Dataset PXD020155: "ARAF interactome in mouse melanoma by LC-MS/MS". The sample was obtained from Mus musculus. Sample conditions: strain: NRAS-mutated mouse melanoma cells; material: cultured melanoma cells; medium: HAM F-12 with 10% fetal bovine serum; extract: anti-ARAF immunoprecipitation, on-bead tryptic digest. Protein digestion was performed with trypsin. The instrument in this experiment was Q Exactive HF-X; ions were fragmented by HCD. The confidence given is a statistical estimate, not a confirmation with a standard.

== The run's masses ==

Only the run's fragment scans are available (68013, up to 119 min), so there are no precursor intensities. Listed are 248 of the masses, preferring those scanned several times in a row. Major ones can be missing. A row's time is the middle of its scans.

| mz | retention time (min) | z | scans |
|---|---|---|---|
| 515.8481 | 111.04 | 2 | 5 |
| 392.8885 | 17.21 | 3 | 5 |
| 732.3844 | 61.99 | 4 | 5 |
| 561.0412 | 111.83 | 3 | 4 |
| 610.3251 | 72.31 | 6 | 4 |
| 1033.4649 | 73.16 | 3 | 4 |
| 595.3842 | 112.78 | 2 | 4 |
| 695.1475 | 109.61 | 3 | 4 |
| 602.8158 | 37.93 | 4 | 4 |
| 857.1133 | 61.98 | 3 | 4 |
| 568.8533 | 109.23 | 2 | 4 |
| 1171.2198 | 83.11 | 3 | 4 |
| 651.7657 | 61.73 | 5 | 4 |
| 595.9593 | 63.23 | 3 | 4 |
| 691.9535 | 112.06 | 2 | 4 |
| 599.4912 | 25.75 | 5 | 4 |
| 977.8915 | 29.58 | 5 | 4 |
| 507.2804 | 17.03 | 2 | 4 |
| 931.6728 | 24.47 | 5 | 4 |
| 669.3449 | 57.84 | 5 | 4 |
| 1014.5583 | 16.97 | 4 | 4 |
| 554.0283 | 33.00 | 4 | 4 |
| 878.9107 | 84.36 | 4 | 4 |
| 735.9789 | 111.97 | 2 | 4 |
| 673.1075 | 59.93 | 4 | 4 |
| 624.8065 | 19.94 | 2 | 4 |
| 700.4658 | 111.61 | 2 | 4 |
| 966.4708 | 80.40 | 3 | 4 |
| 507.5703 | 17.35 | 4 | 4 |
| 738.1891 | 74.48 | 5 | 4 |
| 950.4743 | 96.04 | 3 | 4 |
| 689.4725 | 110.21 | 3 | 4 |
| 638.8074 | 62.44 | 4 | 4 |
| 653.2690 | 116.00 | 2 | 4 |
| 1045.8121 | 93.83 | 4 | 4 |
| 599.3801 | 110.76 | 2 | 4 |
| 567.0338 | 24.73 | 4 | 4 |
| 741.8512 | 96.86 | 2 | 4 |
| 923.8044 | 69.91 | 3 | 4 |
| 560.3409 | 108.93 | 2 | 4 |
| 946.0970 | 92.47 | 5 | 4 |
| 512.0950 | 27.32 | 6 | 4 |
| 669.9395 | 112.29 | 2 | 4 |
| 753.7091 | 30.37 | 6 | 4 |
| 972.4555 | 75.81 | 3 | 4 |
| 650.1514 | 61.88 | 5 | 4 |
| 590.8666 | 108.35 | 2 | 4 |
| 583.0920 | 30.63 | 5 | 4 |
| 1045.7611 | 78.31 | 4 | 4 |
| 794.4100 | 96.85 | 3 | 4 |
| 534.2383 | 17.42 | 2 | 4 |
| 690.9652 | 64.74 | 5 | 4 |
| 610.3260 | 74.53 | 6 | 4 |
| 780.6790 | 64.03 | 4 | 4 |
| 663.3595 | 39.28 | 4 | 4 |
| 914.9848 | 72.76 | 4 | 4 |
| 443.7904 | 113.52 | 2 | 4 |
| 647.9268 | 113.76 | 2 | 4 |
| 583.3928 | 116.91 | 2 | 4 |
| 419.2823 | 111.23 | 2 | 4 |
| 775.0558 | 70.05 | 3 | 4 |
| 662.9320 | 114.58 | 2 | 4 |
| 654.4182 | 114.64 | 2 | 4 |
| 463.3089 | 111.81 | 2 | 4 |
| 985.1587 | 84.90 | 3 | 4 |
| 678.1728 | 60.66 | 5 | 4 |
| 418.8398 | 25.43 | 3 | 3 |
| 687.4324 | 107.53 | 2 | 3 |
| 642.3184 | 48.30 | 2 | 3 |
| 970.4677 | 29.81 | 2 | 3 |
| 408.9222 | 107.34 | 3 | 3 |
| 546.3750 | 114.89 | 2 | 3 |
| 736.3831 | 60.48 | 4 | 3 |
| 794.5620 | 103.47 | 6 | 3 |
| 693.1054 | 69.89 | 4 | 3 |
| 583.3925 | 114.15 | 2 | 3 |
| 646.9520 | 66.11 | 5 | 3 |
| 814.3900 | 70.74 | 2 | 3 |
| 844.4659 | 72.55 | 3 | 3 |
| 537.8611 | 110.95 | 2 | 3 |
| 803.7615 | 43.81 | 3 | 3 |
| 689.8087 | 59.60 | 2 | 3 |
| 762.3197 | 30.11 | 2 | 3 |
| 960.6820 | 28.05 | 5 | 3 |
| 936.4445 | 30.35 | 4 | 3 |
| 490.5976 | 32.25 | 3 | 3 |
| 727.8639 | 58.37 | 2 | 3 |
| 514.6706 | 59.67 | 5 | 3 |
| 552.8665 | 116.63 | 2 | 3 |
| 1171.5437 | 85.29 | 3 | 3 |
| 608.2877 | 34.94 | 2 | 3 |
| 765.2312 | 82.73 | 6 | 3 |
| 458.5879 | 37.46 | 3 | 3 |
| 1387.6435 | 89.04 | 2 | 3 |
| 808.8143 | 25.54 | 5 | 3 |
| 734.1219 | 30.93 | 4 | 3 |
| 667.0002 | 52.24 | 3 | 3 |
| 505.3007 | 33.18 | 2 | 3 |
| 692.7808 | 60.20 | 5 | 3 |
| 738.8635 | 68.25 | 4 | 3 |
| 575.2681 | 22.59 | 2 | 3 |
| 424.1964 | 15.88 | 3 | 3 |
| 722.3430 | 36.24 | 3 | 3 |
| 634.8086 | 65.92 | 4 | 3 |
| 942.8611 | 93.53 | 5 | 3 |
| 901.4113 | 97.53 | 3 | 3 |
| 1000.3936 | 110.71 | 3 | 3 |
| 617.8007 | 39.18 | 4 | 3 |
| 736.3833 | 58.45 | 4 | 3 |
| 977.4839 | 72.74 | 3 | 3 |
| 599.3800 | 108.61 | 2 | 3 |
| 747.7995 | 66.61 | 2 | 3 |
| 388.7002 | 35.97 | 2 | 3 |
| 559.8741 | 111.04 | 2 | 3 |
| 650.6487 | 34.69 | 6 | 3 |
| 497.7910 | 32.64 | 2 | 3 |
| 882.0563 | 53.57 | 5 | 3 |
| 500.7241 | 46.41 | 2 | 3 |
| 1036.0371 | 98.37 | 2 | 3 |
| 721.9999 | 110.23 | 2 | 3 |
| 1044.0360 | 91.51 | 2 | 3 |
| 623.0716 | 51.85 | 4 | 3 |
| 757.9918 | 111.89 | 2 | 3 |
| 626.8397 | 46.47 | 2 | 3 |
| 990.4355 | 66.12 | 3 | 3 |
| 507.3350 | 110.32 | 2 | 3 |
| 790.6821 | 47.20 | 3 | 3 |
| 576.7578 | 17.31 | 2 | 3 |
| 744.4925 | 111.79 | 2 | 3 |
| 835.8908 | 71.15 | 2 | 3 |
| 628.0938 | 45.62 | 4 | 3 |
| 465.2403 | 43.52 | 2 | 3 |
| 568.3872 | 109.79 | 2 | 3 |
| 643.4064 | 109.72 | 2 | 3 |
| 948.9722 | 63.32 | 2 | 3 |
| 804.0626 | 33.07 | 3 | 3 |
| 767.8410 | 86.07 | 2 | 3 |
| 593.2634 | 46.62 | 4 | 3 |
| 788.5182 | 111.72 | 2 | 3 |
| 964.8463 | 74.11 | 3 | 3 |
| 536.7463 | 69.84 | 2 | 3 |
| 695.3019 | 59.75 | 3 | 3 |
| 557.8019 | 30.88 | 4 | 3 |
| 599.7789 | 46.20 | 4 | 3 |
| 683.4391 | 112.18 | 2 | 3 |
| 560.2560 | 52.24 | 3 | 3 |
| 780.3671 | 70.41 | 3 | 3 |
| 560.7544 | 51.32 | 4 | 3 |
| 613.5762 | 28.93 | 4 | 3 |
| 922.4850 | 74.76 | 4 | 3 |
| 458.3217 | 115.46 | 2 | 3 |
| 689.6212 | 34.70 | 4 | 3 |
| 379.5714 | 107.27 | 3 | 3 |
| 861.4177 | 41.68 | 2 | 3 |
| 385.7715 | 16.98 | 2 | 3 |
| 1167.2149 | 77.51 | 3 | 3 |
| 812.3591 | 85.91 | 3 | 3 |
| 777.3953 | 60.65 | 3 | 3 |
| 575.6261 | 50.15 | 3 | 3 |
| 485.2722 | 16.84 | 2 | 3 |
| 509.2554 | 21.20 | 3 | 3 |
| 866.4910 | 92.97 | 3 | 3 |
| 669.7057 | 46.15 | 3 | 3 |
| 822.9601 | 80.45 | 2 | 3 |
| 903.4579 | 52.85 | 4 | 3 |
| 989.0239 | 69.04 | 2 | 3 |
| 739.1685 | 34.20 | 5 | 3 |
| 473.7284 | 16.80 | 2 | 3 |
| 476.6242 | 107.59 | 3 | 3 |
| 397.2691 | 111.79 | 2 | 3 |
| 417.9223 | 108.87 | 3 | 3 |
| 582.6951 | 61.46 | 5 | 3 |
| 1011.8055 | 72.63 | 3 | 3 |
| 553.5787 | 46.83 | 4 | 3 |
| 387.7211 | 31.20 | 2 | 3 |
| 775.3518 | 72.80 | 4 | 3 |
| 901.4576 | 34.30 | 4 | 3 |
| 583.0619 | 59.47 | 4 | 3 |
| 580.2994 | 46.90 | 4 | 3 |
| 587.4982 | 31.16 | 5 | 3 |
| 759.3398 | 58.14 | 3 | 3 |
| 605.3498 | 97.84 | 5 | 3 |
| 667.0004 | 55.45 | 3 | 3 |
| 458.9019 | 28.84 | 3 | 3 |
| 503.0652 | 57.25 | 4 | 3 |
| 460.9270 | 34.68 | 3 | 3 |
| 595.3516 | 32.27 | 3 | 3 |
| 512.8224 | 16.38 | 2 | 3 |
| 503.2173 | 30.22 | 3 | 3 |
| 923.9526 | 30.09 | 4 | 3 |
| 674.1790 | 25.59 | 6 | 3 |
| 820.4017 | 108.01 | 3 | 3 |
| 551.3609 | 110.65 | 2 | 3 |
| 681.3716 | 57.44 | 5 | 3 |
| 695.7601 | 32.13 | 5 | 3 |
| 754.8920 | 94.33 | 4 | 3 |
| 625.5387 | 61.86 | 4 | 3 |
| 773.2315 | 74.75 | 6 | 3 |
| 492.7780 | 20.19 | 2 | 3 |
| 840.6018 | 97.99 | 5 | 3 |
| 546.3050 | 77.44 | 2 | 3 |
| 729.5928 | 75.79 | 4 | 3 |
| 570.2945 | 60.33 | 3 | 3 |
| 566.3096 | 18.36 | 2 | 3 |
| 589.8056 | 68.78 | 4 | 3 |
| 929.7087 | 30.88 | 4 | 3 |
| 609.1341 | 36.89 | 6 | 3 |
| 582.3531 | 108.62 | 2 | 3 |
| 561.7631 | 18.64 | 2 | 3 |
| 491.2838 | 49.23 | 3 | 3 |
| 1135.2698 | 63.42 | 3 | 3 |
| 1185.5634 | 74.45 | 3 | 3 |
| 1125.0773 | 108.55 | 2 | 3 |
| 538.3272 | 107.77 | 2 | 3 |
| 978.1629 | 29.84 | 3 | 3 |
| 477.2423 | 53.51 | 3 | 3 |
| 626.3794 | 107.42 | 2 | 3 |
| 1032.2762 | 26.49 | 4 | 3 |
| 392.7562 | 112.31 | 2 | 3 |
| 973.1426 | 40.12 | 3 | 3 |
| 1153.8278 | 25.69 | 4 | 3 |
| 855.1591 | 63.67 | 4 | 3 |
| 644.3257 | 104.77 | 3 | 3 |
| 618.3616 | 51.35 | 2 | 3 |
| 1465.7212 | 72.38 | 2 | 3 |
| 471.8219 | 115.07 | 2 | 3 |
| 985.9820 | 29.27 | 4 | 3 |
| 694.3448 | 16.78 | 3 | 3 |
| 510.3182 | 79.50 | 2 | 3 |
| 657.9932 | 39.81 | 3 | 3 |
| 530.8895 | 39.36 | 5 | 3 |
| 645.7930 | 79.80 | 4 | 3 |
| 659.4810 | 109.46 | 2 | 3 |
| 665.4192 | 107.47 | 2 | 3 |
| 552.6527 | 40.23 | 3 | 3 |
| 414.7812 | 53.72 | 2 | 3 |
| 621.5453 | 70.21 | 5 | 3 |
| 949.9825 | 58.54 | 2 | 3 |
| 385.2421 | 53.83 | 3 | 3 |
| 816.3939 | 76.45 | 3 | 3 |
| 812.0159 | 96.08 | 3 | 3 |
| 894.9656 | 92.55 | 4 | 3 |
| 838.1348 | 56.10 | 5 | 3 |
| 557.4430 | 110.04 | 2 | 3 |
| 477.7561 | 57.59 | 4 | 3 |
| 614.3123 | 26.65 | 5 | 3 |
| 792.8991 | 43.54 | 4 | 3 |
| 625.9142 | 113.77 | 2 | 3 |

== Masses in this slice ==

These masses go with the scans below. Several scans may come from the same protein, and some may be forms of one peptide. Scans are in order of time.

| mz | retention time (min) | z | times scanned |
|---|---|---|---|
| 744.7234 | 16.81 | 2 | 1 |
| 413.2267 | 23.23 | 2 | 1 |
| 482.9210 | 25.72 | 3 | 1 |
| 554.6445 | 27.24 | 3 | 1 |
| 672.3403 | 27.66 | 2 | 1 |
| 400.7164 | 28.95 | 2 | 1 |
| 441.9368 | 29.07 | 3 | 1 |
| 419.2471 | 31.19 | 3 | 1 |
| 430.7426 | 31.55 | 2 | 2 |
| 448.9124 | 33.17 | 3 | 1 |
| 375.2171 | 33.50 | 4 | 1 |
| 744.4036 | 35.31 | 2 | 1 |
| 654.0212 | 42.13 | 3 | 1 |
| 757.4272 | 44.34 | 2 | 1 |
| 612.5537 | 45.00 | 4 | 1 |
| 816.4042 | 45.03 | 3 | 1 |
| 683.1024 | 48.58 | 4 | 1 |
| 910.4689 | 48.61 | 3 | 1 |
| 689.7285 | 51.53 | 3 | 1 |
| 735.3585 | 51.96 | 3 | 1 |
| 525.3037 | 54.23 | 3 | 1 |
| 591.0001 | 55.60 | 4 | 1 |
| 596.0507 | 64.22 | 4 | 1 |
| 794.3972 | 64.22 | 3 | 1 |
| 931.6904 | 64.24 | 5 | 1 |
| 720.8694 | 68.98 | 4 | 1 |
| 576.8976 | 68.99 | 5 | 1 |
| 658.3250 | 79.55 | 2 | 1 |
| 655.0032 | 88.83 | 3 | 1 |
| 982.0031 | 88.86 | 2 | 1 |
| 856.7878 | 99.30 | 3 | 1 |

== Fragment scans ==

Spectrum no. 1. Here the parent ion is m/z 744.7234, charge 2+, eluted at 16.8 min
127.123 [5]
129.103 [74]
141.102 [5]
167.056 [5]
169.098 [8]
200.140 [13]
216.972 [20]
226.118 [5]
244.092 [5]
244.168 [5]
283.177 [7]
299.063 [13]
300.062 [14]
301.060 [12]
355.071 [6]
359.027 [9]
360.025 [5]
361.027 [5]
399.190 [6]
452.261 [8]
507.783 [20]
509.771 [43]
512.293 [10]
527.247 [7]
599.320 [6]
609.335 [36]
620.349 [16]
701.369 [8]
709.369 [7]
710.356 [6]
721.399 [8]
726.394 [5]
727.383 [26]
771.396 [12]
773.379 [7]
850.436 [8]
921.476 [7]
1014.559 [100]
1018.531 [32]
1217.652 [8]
Match: unidentified

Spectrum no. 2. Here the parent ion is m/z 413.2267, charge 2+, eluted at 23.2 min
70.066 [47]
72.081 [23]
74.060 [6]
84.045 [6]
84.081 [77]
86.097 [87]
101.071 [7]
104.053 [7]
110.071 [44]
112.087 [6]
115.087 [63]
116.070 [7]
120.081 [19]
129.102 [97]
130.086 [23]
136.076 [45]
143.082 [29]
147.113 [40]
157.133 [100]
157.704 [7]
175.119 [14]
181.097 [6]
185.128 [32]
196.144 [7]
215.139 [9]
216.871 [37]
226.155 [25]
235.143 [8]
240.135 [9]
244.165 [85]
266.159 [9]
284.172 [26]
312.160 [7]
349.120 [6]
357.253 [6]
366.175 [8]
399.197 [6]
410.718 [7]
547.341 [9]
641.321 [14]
Match: ALELDHK
How sure: 60%
Protein: DnaJ homolog subfamily C member 7 (Dnajc7, Q9QYI3), if the peptide is right
Marked peaks: imm. E-18 = 84.045; imm. K-17 = 84.081; imm. L/I = 86.097; imm. H = 110.071; y1-18 = 129.102; y1-17 = 130.086; y1 = 147.113; a2 = 157.133; b2 = 185.128; y2-18 = 266.159; y2 = 284.172; y5-18^2 = 312.160; internal LDH = 366.175; y3 = 399.197; y5 = 641.321

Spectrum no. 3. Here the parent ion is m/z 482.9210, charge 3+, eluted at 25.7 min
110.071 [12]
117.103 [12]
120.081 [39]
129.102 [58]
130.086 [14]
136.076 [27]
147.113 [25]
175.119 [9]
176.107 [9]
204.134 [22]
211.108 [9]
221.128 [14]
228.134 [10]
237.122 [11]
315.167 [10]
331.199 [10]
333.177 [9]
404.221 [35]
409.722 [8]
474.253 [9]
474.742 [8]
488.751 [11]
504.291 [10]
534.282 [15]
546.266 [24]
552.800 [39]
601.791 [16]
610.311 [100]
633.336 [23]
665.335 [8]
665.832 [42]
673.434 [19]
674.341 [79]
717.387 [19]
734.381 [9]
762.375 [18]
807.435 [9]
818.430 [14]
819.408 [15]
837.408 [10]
Match: VQDAREMLNSRK
How sure: 90%
Protein: Polymerase delta-interacting protein 3 (Poldip3, Q8BG81)
Marked peaks: y1-18 = 129.102; y1-17 = 130.086; y1 = 147.113; b2-17 = 211.108; b2 = 228.134; a3 = 315.167; y4 = 504.291; y9^2 = 552.800; y10^2 = 610.311; y11-18^2 = 665.335; y11-17^2 = 665.832; y11^2 = 674.341

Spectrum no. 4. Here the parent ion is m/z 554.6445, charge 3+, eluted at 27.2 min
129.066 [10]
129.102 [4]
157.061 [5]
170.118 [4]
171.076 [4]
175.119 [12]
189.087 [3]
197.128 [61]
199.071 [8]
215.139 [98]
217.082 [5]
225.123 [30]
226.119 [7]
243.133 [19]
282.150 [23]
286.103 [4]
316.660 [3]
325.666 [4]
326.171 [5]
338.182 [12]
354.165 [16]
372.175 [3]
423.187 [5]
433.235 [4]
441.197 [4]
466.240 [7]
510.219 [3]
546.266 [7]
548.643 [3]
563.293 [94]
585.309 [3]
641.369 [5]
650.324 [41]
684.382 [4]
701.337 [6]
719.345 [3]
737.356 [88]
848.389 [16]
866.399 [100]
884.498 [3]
Match: SRVGIQHSLVNQPAR
How sure: 90%
Protein: Polymerase delta-interacting protein 3 (Poldip3, Q8BG81)
Marked peaks: y1 = 175.119; b8^2 = 433.235; precursor-18^3 = 548.643; y5 = 585.309; b6 = 641.369; y6 = 684.382; y8 = 884.498
Probably mixed in: EIESSPQYR [z=2] - b2 = 243.133; y2 = 338.182; b3 = 372.175; y3 = 466.240; y4 = 563.293; y5 = 650.324; y6 = 737.356; y7 = 866.399

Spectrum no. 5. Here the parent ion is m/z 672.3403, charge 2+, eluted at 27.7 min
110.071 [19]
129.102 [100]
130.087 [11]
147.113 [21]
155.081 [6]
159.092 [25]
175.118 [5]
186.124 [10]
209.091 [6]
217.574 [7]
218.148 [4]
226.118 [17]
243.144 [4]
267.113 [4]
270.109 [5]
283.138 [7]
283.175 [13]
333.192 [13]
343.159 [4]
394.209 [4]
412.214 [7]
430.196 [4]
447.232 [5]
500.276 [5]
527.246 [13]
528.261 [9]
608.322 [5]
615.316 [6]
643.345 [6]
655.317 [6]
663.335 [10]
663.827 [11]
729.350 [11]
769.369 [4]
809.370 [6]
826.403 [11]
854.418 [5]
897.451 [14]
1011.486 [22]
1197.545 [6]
Match: EAVREGSPANWK
How sure: 90%
Protein: Actin-like protein 6A (Actl6a, Q9Z2N8)
Marked peaks: y1-18 = 129.102; y1-17 = 130.087; y1 = 147.113; imm. W = 159.092; internal PAN = 283.138; y2 = 333.192; y3 = 447.232; y5 = 615.316; precursor-18^2 = 663.335; precursor-17^2 = 663.827; b7 = 729.350; b8-17 = 809.370; b8 = 826.403; b9 = 897.451; b10 = 1011.486; b11 = 1197.545

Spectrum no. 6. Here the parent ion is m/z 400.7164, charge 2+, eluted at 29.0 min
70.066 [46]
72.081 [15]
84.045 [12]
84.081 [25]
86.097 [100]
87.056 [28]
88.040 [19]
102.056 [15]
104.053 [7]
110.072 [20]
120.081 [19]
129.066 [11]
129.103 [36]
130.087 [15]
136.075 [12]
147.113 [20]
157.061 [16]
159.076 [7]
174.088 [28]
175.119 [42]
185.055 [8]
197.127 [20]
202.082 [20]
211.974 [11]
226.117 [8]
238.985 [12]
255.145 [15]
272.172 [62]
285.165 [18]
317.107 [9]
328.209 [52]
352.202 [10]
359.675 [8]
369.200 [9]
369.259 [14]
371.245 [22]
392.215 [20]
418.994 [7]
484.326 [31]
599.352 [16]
Match: NSDLVPR
How sure: 98%
Protein: R3H domain-containing protein 4 (R3hdm4, Q4VBF2)
Marked peaks: imm. P = 70.066; imm. V = 72.081; imm. L/I = 86.097; a1 = 87.056; imm. D = 88.040; a2 = 174.088; y1 = 175.119; b2-17 = 185.055; internal VP = 197.127; b2 = 202.082; y2-17 = 255.145; y2 = 272.172; b3 = 317.107; y3 = 371.245; y4 = 484.326; y5 = 599.352

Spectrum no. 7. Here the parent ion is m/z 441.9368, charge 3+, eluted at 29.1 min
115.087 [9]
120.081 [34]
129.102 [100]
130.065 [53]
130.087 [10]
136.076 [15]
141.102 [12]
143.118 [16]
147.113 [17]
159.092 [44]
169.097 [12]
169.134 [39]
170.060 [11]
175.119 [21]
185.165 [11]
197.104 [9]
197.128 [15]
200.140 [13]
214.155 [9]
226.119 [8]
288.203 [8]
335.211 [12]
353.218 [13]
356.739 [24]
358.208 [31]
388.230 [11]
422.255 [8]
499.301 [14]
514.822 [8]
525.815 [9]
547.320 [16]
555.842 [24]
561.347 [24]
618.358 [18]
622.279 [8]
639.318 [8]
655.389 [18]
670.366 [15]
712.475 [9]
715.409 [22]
Match: GRLSVRPGIGGVR
How sure: 99%
Protein: Polymerase delta-interacting protein 3 (Poldip3, Q8BG81)
Marked peaks: y1 = 175.119; b2-17 = 197.104; b6^2 = 335.211; y4 = 388.230; y10^2 = 499.301; b11^2 = 525.815; y11-17^2 = 547.320; y11^2 = 555.842; y7 = 655.389

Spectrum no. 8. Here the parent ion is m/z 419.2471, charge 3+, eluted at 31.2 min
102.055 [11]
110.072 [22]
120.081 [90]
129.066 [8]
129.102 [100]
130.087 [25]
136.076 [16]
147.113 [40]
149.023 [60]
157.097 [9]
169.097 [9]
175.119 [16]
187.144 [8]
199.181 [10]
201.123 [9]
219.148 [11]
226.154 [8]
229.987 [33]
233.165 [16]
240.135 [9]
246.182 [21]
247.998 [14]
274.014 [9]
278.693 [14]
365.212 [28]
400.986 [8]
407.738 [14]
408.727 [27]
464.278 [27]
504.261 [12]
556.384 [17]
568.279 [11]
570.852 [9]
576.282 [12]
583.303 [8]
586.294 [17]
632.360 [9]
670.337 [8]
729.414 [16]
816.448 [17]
Match: NTILFLRHNK
How sure: 90%
Protein: Protein FAM91A1 (Fam91a1, Q3UVG3)
Marked peaks: imm. H = 110.072; imm. F = 120.081; y1-18 = 129.102; y1-17 = 130.087; y1 = 147.113; y6^2 = 407.738; y7^2 = 464.278

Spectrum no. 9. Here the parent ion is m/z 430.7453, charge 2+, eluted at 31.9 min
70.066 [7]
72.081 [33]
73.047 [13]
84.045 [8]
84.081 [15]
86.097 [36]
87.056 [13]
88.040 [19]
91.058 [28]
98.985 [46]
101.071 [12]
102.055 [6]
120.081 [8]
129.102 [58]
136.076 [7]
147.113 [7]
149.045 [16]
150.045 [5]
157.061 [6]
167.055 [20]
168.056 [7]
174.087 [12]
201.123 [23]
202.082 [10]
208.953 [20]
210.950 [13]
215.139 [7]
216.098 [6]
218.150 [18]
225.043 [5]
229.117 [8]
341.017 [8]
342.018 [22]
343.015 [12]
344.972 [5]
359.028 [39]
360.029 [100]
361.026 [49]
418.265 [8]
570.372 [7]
Match: NSQLSLKA
How sure: 50%
Could also be: TNINTVAK 10%
Another sequence also explains some of the peaks.
Protein: WAS/WASL-interacting protein family member 3 (Wipf3, P0C7L0), if the peptide is right
Marked peaks under the best match: imm. Q-17 = 84.045; imm. K-17 = 84.081; imm. L/I = 86.097; a1 = 87.056; imm. Q = 101.071; a2 = 174.087; y2-17 = 201.123; b2 = 202.082; y2 = 218.150; y4 = 418.265

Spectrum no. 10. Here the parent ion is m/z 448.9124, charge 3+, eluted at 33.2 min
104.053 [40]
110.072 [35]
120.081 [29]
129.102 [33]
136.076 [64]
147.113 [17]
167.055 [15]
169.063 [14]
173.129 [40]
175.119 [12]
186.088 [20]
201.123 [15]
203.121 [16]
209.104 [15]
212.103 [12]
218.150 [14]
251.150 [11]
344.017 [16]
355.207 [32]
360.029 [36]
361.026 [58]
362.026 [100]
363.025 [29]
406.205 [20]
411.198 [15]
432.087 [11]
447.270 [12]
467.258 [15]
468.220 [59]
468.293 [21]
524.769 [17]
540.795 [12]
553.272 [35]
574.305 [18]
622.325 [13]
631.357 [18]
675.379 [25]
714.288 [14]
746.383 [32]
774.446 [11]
Match: GQSLNAVDISKGR
How sure: 90%
Protein: FERM, RhoGEF and pleckstrin domain protein 2 (Farp2, D3Z4C0)
Marked peaks: b2-17 = 169.063; y1 = 175.119; b2 = 186.088; y4 = 447.270; b6-18 = 553.272; y6 = 675.379; y7 = 774.446

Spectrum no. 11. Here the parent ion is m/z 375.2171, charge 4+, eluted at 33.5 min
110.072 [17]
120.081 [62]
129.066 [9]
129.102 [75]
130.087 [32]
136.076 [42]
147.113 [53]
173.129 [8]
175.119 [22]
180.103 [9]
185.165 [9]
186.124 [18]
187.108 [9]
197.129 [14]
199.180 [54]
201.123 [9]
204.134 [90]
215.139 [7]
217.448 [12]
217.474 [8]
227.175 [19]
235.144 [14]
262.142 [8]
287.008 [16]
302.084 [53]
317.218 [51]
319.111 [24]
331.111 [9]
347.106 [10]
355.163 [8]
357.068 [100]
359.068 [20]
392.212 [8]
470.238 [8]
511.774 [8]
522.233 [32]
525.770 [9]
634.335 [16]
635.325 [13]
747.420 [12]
Match: LLM[Oxidation]HGKEVGSIIGK
How sure: 90%
Protein: Poly(rC)-binding protein 1 (Pcbp1, P60335) (or a close relative)
Marked peaks: imm. H = 110.072; y1-18 = 129.102; y1-17 = 130.087; y1 = 147.113; y2-18 = 186.124; y2-17 = 187.108; a2 = 199.180; y2 = 204.134; b2 = 227.175; y3 = 317.218; b10-18^2 = 525.770

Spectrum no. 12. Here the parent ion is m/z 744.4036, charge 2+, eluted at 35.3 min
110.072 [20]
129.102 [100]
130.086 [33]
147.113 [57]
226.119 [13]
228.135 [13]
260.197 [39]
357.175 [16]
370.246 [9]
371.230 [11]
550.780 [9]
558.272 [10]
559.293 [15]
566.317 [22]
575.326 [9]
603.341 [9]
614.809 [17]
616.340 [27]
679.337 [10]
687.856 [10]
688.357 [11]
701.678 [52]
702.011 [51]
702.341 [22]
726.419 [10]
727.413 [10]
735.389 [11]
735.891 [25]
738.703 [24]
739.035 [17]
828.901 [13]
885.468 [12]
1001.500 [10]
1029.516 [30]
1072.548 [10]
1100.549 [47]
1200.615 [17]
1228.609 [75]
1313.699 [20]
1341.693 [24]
Match: INEIRQMSGAQIK
How sure: 99%
Protein: Poly(rC)-binding protein 1 (Pcbp1, P60335) (or a close relative)
Marked peaks: y1-18 = 129.102; y1-17 = 130.086; y1 = 147.113; b2 = 228.135; y2 = 260.197; b3 = 357.175; y3-18 = 370.246; y3-17 = 371.230; b10^2 = 550.780; y10^2 = 566.317; y6 = 603.341; b11^2 = 614.809; y12-17^2 = 679.337; y12^2 = 687.856; y12^2 iso1 = 688.357; precursor-18^2 = 735.389; precursor-17^2 = 735.891; b7 = 885.468; b9 = 1029.516; a10 = 1072.548; b10 = 1100.549; a11 = 1200.615; b11 = 1228.609; a12 = 1313.699; b12 = 1341.693

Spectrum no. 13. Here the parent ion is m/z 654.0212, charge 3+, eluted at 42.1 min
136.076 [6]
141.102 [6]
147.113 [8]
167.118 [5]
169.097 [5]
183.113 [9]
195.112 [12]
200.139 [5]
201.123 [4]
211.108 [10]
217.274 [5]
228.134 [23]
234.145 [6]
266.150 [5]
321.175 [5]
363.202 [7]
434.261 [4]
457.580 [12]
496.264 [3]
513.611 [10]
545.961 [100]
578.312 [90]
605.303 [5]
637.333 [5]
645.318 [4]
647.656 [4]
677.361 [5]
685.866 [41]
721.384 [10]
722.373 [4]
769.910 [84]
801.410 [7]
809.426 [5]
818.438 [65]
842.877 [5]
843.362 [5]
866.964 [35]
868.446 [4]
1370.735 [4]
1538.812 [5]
Match: LNPPPAPPARSPTTELSSK
How sure: 99%
Protein: WAS/WASL-interacting protein family member 3 (Wipf3, P0C7L0)
Marked peaks: internal PA-28 = 141.102; y1 = 147.113; internal PP-28 = 167.118; internal PA = 169.097; internal LS-18 = 183.113; internal PP = 195.112; a2 = 200.139; internal LS = 201.123; b2-17 = 211.108; b2 = 228.134; y2 = 234.145; internal PPA = 266.150; y3 = 321.175; internal PPPA = 363.202; y4 = 434.261; y16^3 = 545.961; y17^3 = 578.312; y13^2 = 685.866; y14^2 = 721.384; y15^2 = 769.910; y16-18^2 = 809.426; y16^2 = 818.438; y17^2 = 866.964; y13 = 1370.735; y15 = 1538.812

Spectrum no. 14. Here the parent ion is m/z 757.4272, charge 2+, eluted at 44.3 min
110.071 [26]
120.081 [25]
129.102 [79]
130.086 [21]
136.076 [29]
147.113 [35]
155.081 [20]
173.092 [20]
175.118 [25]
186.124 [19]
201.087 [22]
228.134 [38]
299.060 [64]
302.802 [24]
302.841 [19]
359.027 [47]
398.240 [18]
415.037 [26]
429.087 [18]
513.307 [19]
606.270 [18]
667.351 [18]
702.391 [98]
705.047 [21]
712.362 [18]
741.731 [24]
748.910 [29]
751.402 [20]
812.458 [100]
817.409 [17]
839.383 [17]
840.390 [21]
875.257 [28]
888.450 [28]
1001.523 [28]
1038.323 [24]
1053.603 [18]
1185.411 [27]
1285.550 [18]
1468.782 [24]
Match: GR[Dimethyl]SALLADIQQGTR
How sure: 35%
Protein: WAS/WASL-interacting protein family member 3 (Wipf3, P0C7L0), if the peptide is right
Marked peaks: y1 = 175.118; b5 = 513.307; y6 = 702.391; precursor-17^2 = 748.910; b8 = 812.458; y7 = 817.409; y8 = 888.450; y9 = 1001.523; b10 = 1053.603

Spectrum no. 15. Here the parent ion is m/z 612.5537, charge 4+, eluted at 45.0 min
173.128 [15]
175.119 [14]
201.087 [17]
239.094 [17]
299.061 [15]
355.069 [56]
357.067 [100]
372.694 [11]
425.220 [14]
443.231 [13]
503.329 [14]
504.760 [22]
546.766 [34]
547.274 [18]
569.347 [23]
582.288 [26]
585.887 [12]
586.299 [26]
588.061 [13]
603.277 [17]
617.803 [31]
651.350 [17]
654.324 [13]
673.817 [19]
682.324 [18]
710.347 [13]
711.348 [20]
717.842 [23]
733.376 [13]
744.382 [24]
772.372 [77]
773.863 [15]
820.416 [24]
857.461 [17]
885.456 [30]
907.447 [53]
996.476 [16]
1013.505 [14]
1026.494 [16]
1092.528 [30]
Match: SRTPGSWLQAEAAGQSSDDIKSR
How sure: 99%
Protein: WAS/WASL-interacting protein family member 3 (Wipf3, P0C7L0)
Marked peaks: y1 = 175.119; internal AE = 201.087; b8^2 = 443.231; y4 = 503.329; y10^2 = 546.766; y11^2 = 582.288; b6 = 586.299; y12^2 = 617.803; y13-17^2 = 673.817; y13^2 = 682.324; y14^2 = 717.842; y6 = 733.376; a7 = 744.382; b7 = 772.372; y7 = 820.416; a8 = 857.461; b8 = 885.456; y8 = 907.447; b9 = 1013.505; y10 = 1092.528

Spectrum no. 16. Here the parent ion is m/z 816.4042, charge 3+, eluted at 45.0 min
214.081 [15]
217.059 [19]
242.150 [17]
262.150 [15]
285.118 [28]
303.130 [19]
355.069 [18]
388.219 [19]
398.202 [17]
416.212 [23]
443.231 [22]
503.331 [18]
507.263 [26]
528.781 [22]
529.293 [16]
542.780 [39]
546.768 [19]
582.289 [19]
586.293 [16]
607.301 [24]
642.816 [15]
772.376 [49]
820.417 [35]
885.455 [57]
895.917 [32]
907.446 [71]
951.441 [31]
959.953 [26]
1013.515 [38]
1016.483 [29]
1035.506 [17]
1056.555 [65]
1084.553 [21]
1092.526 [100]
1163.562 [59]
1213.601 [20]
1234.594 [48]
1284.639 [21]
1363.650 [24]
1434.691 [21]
The same neutral mass as scan 15, in a different charge state and at about the same time. The peaks in common include that scan's b8^2, b9, y4, y7, y8, y10, y10^2 and y11^2.
Match: SRTPGSWLQAEAAGQSSDDIKSR
How sure: 99%
Protein: WAS/WASL-interacting protein family member 3 (Wipf3, P0C7L0)
Marked peaks: internal LQ = 242.150; y2 = 262.150; internal QSS-18 = 285.118; internal QSS = 303.130; b8^2 = 443.231; y4 = 503.331; b9^2 = 507.263; b10^2 = 542.780; y10^2 = 546.768; y11^2 = 582.289; b6 = 586.293; b11^2 = 607.301; b12^2 = 642.816; b7 = 772.376; y7 = 820.417; b8 = 885.455; y8 = 907.446; b9 = 1013.515; y9 = 1035.506; a10 = 1056.555; b10 = 1084.553; y10 = 1092.526; y11 = 1163.562; b11 = 1213.601; y12 = 1234.594; b12 = 1284.639; y13 = 1363.650; y14 = 1434.691

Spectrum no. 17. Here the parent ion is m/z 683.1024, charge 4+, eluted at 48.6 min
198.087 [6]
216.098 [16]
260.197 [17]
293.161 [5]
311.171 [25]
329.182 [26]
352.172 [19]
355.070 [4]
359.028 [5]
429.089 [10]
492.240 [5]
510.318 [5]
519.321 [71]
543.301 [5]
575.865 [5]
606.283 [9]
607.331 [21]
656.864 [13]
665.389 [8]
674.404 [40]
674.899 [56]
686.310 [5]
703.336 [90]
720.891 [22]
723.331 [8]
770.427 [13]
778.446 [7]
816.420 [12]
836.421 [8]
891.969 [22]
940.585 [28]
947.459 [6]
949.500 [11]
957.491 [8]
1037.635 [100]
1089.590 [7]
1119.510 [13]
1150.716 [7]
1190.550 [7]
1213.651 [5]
Match: IKEIRESTGAQVQVAGDMLPNSTER
How sure: 90%
Protein: Poly(rC)-binding protein 1 (Pcbp1, P60335) (or a close relative)
Marked peaks: y6^2 = 352.172; y4 = 492.240; b10^2 = 543.301; y5 = 606.283; b11^2 = 607.331; b12^2 = 656.864; y6-17 = 686.310; y6 = 703.336; b13^2 = 720.891; b14^2 = 770.427; y7 = 816.420; b17^2 = 891.969; y8 = 947.459; b18^2 = 957.491; y10 = 1119.510; y11 = 1190.550; b11 = 1213.651
Probably mixed in: QSLPPGLAVKDLK [z=2] - b2 = 216.098; y2 = 260.197; b3 = 329.182; y9 = 940.585; y10 = 1037.635; y11 = 1150.716

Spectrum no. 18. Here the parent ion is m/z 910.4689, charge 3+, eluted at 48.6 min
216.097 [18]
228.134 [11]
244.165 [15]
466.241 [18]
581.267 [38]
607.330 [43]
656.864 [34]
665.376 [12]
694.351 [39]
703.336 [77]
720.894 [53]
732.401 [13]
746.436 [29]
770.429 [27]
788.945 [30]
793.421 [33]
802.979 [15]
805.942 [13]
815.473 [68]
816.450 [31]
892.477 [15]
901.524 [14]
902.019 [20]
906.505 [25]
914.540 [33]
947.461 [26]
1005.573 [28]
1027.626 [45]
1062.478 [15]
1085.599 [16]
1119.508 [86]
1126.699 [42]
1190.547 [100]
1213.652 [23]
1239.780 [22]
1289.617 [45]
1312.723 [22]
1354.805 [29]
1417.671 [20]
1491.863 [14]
Same neutral mass as scan 17, in a different charge state and at about the same time. Shared peaks include scan 17's b11^2, b12^2, b13^2, b14^2, y6, y8, y10 and y11.
Match: IKEIRESTGAQVQVAGDMLPNSTER
How sure: 90%
Protein: Poly(rC)-binding protein 1 (Pcbp1, P60335) (or a close relative)
Marked peaks: internal QV = 228.134; b11^2 = 607.330; b12^2 = 656.864; y6 = 703.336; b13^2 = 720.894; b14^2 = 770.429; b15^2 = 805.942; y8 = 947.461; y9 = 1062.478; b10 = 1085.599; y10 = 1119.508; y11 = 1190.547; b11 = 1213.652; y12 = 1289.617; b12 = 1312.723; y13 = 1417.671
Probably mixed in: SQIHDIVLVGGSTRIPK [z=2] - b2 = 216.097; y2 = 244.165; b4 = 466.241; b5 = 581.267; b6 = 694.351; b7 = 793.421; y8 = 815.473; b8 = 906.505; y9 = 914.540; b9 = 1005.573; y10 = 1027.626; y11 = 1126.699; y12 = 1239.780; y13 = 1354.805; y14 = 1491.863

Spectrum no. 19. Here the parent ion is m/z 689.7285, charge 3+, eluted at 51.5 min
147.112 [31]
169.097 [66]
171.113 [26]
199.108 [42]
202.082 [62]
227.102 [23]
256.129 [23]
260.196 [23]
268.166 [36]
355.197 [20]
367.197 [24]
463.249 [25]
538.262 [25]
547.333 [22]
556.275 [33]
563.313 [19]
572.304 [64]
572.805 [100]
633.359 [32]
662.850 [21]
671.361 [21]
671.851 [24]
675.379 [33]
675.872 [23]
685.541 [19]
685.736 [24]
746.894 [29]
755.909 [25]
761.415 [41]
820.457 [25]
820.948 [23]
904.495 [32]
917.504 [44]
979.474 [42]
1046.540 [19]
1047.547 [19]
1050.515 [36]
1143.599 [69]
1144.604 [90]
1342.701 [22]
Match: RRSPAAFTSPPIGTVTPALK
How sure: 60%
Protein: Polymerase delta-interacting protein 3 (Poldip3, Q8BG81), if the peptide is right
Marked peaks: y1 = 147.112; y2 = 260.196; y11^2 = 547.333; b15-17^2 = 761.415; b18^2 = 904.495
Probably mixed in: NSSPAVPAPTPEGVQAVNTTK [z=3] - b2 = 202.082; y4 = 463.249; b6 = 556.275; y6 = 633.359; y9 = 917.504; y10 = 1046.540; y11 = 1143.599

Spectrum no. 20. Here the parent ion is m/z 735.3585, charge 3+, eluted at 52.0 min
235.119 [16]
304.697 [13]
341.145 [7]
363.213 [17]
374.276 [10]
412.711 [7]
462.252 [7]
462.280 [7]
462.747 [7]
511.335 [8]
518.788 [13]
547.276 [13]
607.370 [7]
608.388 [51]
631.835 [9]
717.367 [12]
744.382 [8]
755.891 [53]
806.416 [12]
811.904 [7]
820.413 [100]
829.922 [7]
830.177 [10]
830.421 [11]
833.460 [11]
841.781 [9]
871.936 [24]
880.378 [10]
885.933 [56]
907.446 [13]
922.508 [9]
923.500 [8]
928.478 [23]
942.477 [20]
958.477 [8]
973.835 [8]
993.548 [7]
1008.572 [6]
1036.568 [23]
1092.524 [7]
Relative to scan 15, this peptide measures about 243.13 Da lighter. Recurring here: that scan's y7, y8 and y10.
Match: TPGSWLQAEAAGQSSDDIKSR
How sure: 60%
Protein: WAS/WASL-interacting protein family member 3 (Wipf3, P0C7L0), if the peptide is right
Marked peaks: y7 = 820.413; y8 = 907.446; y10 = 1092.524

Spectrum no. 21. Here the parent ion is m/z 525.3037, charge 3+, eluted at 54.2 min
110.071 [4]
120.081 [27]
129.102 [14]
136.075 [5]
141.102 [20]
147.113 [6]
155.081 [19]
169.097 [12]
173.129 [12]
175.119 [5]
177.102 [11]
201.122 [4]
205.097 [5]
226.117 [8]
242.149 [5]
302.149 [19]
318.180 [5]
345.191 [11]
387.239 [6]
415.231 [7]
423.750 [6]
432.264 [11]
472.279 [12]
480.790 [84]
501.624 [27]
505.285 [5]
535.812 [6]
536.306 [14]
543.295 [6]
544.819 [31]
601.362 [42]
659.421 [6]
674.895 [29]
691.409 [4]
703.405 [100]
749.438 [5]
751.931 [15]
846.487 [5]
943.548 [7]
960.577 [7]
Match: APGFLQPPPLRQPR
How sure: 99%
Protein: Polyadenylate-binding protein-interacting protein 1 (Paip1, F6Y616)
Marked peaks: imm. F = 120.081; a2 = 141.102; internal PG = 155.081; b2 = 169.097; y1 = 175.119; internal GF-28 = 177.102; internal GF = 205.097; b3 = 226.117; internal LQ = 242.149; internal PGF = 302.149; internal GFL = 318.180; internal PGFL = 415.231; y7-17^2 = 423.750; y7^2 = 432.264; y8-17^2 = 472.279; y8^2 = 480.790; y13^3 = 501.624; y9-17^2 = 536.306; internal PGFLQ = 543.295; y9^2 = 544.819; y10^2 = 601.362; y11^2 = 674.895; y12^2 = 703.405; y6-17 = 749.438; y13^2 = 751.931; y7-17 = 846.487; y8-17 = 943.548; y8 = 960.577

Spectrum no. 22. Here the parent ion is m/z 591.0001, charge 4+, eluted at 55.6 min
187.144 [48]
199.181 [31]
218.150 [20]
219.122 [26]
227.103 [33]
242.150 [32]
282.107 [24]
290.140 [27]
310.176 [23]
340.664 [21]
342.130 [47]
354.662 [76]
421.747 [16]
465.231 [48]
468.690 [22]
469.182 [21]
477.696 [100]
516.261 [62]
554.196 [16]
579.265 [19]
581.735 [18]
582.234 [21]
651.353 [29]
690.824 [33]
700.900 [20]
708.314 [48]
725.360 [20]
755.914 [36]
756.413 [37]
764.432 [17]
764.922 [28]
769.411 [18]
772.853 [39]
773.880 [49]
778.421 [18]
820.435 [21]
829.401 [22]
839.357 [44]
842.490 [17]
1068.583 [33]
Match: none found

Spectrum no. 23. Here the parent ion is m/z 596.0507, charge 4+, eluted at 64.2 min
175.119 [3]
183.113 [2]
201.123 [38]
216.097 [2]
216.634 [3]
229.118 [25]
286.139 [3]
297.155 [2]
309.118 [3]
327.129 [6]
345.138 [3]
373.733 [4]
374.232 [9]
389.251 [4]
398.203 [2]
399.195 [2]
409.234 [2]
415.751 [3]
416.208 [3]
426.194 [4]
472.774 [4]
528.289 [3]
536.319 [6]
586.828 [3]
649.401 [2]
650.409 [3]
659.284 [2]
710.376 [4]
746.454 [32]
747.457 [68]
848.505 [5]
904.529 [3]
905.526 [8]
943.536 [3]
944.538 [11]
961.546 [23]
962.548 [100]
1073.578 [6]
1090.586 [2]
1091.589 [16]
Match: YSRDHLMLYPYHLSDIMVK
How sure: 60%
Protein: Protein FAM91A1 (Fam91a1, Q3UVG3), if the peptide is right
Marked peaks: b5 = 659.284
Probably mixed in: VEGGTPLFTLR [z=2] - y1 = 175.119; b2 = 229.118; b3 = 286.139; y3 = 389.251; y4 = 536.319; y5 = 649.401; y6 = 746.454; y8 = 904.529; y9 = 961.546; y10 = 1090.586

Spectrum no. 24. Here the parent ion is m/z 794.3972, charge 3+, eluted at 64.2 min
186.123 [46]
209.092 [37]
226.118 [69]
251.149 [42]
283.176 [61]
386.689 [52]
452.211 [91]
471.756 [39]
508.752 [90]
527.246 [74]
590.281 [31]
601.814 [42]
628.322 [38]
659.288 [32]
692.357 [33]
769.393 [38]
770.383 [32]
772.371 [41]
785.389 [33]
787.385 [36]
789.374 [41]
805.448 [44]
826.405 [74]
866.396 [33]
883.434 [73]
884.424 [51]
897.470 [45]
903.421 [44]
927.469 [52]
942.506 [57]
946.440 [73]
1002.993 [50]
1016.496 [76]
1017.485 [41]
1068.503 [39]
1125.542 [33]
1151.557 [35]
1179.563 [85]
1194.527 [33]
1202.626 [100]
Match: YSRDHLMLYPYHLSDIMVK
How sure: 99%
Protein: Protein FAM91A1 (Fam91a1, Q3UVG3)
Marked peaks: internal HL = 251.149; b6^2 = 386.689; b7^2 = 452.211; y8^2 = 471.756; b8^2 = 508.752; b9^2 = 590.281; y10^2 = 601.814; b5 = 659.288; y6 = 692.357; b6 = 772.371; y7 = 805.448; y8 = 942.506; b15^2 = 946.440; b8 = 1016.496; b17^2 = 1068.503; a9 = 1151.557; b9 = 1179.563; y10 = 1202.626

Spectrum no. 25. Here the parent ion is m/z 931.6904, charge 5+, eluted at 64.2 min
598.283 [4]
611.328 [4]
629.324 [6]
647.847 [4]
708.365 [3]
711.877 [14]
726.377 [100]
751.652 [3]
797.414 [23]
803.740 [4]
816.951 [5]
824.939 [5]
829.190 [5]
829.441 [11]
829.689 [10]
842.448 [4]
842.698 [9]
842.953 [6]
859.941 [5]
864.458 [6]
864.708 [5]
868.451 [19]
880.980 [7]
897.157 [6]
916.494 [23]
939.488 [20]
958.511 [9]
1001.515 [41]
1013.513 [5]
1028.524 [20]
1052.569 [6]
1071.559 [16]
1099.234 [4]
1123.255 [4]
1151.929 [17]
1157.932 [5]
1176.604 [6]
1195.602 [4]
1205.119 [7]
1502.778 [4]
Match: no confident match

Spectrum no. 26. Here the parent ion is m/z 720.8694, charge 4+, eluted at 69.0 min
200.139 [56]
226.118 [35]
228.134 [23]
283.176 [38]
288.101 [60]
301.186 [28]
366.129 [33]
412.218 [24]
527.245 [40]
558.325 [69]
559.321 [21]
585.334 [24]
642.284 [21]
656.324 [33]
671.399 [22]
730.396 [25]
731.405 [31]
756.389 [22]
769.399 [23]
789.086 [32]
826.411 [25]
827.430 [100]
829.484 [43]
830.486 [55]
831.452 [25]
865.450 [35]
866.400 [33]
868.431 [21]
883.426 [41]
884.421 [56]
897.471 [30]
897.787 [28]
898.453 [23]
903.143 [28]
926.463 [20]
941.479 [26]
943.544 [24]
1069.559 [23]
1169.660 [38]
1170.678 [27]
Match: [Acetyl]-MNIDVEFHIRHNYPWSKLPTNVK
How sure: 90%
Protein: Protein FAM91A1 (Fam91a1, Q3UVG3)
Marked peaks: b2 = 288.101; internal PTNV = 412.218; y5 = 558.325; y10^2 = 585.334; y6 = 671.399; y19^3 = 789.086; y20^3 = 827.430; y22^3 = 903.143; y10 = 1169.660

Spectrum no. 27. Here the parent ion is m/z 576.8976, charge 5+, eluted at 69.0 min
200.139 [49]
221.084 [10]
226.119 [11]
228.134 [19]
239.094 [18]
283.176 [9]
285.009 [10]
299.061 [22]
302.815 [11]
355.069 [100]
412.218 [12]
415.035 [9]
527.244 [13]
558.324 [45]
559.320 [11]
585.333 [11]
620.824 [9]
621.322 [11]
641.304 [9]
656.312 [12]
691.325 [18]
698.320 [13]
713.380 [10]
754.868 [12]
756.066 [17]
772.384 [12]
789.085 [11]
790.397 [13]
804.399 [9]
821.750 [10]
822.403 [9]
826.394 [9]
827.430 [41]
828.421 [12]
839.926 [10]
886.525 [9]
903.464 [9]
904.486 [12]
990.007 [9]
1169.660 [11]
The same neutral mass as scan 26, at another charge and at about the same time. Shared peaks include scan 26's y5, y10, y10^2, y19^3 and y20^3.
Match: [Acetyl]-MNIDVEFHIRHNYPWSKLPTNVK
How sure: 90%
Protein: Protein FAM91A1 (Fam91a1, Q3UVG3)
Marked peaks: internal PTNV = 412.218; y5 = 558.324; y10^2 = 585.333; y18^3 = 756.066; y19^3 = 789.085; y20^3 = 827.430; y8 = 886.525; y10 = 1169.660

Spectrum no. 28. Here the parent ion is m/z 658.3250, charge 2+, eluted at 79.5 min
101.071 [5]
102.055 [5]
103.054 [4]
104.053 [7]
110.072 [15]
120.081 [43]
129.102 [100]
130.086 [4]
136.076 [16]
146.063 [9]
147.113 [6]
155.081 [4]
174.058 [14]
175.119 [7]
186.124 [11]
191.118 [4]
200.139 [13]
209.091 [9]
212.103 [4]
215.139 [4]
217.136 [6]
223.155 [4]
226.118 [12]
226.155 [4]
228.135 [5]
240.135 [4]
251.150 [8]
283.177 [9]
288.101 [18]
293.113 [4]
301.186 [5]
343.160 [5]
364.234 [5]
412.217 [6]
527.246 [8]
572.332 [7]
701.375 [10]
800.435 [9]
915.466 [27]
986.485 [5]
Match: [Acetyl]-MNIDVEFHIR
How sure: 99%
Protein: Protein FAM91A1 (Fam91a1, Q3UVG3)
Marked peaks: imm. E = 102.055; imm. M = 104.053; imm. H = 110.072; imm. F = 120.081; a1 = 146.063; b1 = 174.058; y1 = 175.119; b2 = 288.101; internal NID = 343.160; y4 = 572.332; y5 = 701.375; y6 = 800.435; y7 = 915.466

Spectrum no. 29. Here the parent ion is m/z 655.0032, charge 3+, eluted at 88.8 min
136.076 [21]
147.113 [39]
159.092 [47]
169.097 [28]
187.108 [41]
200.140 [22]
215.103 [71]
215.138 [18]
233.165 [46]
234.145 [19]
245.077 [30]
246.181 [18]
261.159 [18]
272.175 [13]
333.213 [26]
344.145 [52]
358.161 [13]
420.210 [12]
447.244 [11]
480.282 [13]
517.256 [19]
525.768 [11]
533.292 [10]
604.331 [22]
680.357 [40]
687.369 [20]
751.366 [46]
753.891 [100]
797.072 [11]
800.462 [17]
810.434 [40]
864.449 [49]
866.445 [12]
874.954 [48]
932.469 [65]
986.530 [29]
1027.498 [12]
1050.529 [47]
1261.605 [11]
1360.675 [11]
Match: VDEIFGQLRDFYFSVK
How sure: 99%
Protein: H/ACA ribonucleoprotein complex subunit 1 (Gar1, Q9CY66)
Marked peaks: imm. Y = 136.076; y1 = 147.113; a2 = 187.108; b2 = 215.103; internal DE = 245.077; y2 = 246.181; y3 = 333.213; b3 = 344.145; internal DEI = 358.161; y4 = 480.282; y11^2 = 680.357; y12^2 = 753.891; y13^2 = 810.434; y14-17^2 = 866.445; y14^2 = 874.954; y15^2 = 932.469
Probably mixed in: LFWLM[Oxidation]ALADSK [z=2] - y2 = 234.145; b2 = 261.159; y4 = 420.210; y5 = 533.292; y6 = 604.331; y7 = 751.366; y8 = 864.449; y9 = 1050.529

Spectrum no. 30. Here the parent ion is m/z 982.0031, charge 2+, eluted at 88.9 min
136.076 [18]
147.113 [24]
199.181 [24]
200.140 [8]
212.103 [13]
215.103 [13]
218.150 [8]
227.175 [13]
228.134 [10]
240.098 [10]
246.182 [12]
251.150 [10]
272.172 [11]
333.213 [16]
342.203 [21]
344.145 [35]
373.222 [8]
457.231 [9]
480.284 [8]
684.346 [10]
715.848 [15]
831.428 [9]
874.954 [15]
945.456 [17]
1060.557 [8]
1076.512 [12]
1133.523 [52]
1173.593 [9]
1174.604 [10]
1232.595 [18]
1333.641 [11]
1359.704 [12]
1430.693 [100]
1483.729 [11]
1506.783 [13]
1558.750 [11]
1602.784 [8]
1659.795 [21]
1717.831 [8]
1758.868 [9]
Same neutral mass as scan 29, in a different charge state and at about the same time. Shared peaks include that scan's b2, b3, y1, y2, y3, y4 and y14^2.
Match: VDEIFGQLRDFYFSVK
How sure: 99%
Protein: H/ACA ribonucleoprotein complex subunit 1 (Gar1, Q9CY66)
Marked peaks: imm. Y = 136.076; y1 = 147.113; b2 = 215.103; y2 = 246.182; y3 = 333.213; b3 = 344.145; b4 = 457.231; y4 = 480.284; y14^2 = 874.954; b10 = 1173.593; b10 iso1 = 1174.604; y11 = 1359.704; b12 = 1483.729; y12 = 1506.783; b14 = 1717.831

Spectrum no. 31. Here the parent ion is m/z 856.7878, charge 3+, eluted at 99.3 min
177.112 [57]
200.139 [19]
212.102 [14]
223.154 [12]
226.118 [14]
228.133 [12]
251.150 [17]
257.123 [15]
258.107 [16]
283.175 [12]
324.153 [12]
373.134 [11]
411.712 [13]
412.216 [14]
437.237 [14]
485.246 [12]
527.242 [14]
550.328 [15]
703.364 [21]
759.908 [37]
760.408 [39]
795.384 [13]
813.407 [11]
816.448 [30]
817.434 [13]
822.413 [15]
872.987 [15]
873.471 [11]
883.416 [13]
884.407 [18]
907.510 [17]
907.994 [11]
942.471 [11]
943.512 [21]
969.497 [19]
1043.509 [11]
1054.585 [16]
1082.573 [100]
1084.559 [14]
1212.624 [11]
Match: VSNRHLDFLPPELLLSAYLDQQ
How sure: 90%
Protein: R3H domain-containing protein 4 (R3hdm4, Q4VBF2)
Marked peaks: internal HL-28 = 223.154; internal HL = 251.150; y2-18 = 257.123; y2-17 = 258.107; internal PPE = 324.153; y3-17 = 373.134; b7^2 = 411.712; internal LPPE = 437.237; b8^2 = 485.246; b12^2 = 703.364; b13^2 = 759.908; b13^2 iso1 = 760.408; b14^2 = 816.448; b7 = 822.413; b15^2 = 872.987; b16-18^2 = 907.510; b16-17^2 = 907.994; b17-17^2 = 943.512; b8 = 969.497; a9 = 1054.585; b9 = 1082.573

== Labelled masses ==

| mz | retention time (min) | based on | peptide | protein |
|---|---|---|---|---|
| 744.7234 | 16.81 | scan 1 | unknown | - |
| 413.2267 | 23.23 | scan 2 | ALELDHK (uncertain) | Dnajc7, if the peptide is right |
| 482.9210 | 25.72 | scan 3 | VQDAREMLNSRK | Poldip3 |
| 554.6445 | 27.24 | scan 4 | SRVGIQHSLVNQPAR | Poldip3 |
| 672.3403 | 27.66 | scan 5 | EAVREGSPANWK | Actl6a |
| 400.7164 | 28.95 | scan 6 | NSDLVPR | R3hdm4 |
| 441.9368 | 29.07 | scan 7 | GRLSVRPGIGGVR | Poldip3 |
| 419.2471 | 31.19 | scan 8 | NTILFLRHNK | Fam91a1 |
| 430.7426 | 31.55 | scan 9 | NSQLSLKA (only a guess) | Wipf3, if the peptide is right |
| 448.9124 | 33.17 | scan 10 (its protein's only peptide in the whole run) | GQSLNAVDISKGR | Farp2 (rests on one peptide) |
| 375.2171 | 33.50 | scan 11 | LLM[Oxidation]HGKEVGSIIGK | Pcbp1 (or a close relative) |
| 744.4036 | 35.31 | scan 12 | INEIRQMSGAQIK | Pcbp1 (or a close relative) |
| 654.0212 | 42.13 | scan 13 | LNPPPAPPARSPTTELSSK | Wipf3 |
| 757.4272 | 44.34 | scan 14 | GR[Dimethyl]SALLADIQQGTR (only a guess) | Wipf3, if the peptide is right |
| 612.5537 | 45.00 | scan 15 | SRTPGSWLQAEAAGQSSDDIKSR | Wipf3 |
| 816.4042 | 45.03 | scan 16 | SRTPGSWLQAEAAGQSSDDIKSR | Wipf3 |
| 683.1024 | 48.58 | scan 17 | IKEIRESTGAQVQVAGDMLPNSTER | Pcbp1 (or a close relative) |
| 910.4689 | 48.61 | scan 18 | IKEIRESTGAQVQVAGDMLPNSTER | Pcbp1 (or a close relative) |
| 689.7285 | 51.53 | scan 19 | RRSPAAFTSPPIGTVTPALK (uncertain) | Poldip3, if the peptide is right |
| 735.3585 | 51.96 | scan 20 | TPGSWLQAEAAGQSSDDIKSR (uncertain) | Wipf3, if the peptide is right |
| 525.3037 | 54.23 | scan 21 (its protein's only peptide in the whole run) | APGFLQPPPLRQPR | Paip1 (rests on one peptide) |
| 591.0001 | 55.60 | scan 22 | unknown | - |
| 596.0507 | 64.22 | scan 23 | YSRDHLMLYPYHLSDIMVK (uncertain) | Fam91a1, if the peptide is right |
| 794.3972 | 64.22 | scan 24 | YSRDHLMLYPYHLSDIMVK | Fam91a1 |
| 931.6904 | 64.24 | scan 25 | unknown | - |
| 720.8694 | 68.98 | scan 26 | [Acetyl]-MNIDVEFHIRHNYPWSKLPTNVK | Fam91a1 |
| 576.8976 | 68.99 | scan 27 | [Acetyl]-MNIDVEFHIRHNYPWSKLPTNVK | Fam91a1 |
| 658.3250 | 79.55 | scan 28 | [Acetyl]-MNIDVEFHIR | Fam91a1 |
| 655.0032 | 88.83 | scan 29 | VDEIFGQLRDFYFSVK | Gar1 |
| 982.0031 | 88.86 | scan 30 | VDEIFGQLRDFYFSVK | Gar1 |
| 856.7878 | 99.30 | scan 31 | VSNRHLDFLPPELLLSAYLDQQ | R3hdm4 |

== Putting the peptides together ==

- Scans 3, 4 and 7: 3 peptides of Polymerase delta-interacting protein 3 (Poldip3, Q8BG81). These scans cover residues 19-46 and 91-102 of its 420 residues. Scan 19 may belong here too.
- Scans 6 and 31: 2 peptides of R3H domain-containing protein 4 (R3hdm4, Q4VBF2). These scans cover residues 54-60 and 241-262 of its 262 residues.
- Scans 8, 24, 26, 27 and 28: 4 peptides of Protein FAM91A1 (Fam91a1, Q3UVG3). These scans cover residues 1-23, 70-88 and 447-456 of its 837 residues. Scan 23 may belong here too.
- Scans 11, 12, 17 and 18: 3 peptides of Poly(rC)-binding protein 1 (Pcbp1, P60335). These scans cover residues 18-31, 120-144 and 302-314 of its 356 residues. Each could also come from a close relative.
- Scans 13, 15 and 16: 2 peptides of WAS/WASL-interacting protein family member 3 (Wipf3, P0C7L0). These scans cover residues 382-400 and 451-473 of its 485 residues. Scans 9, 14 and 20 may belong here too.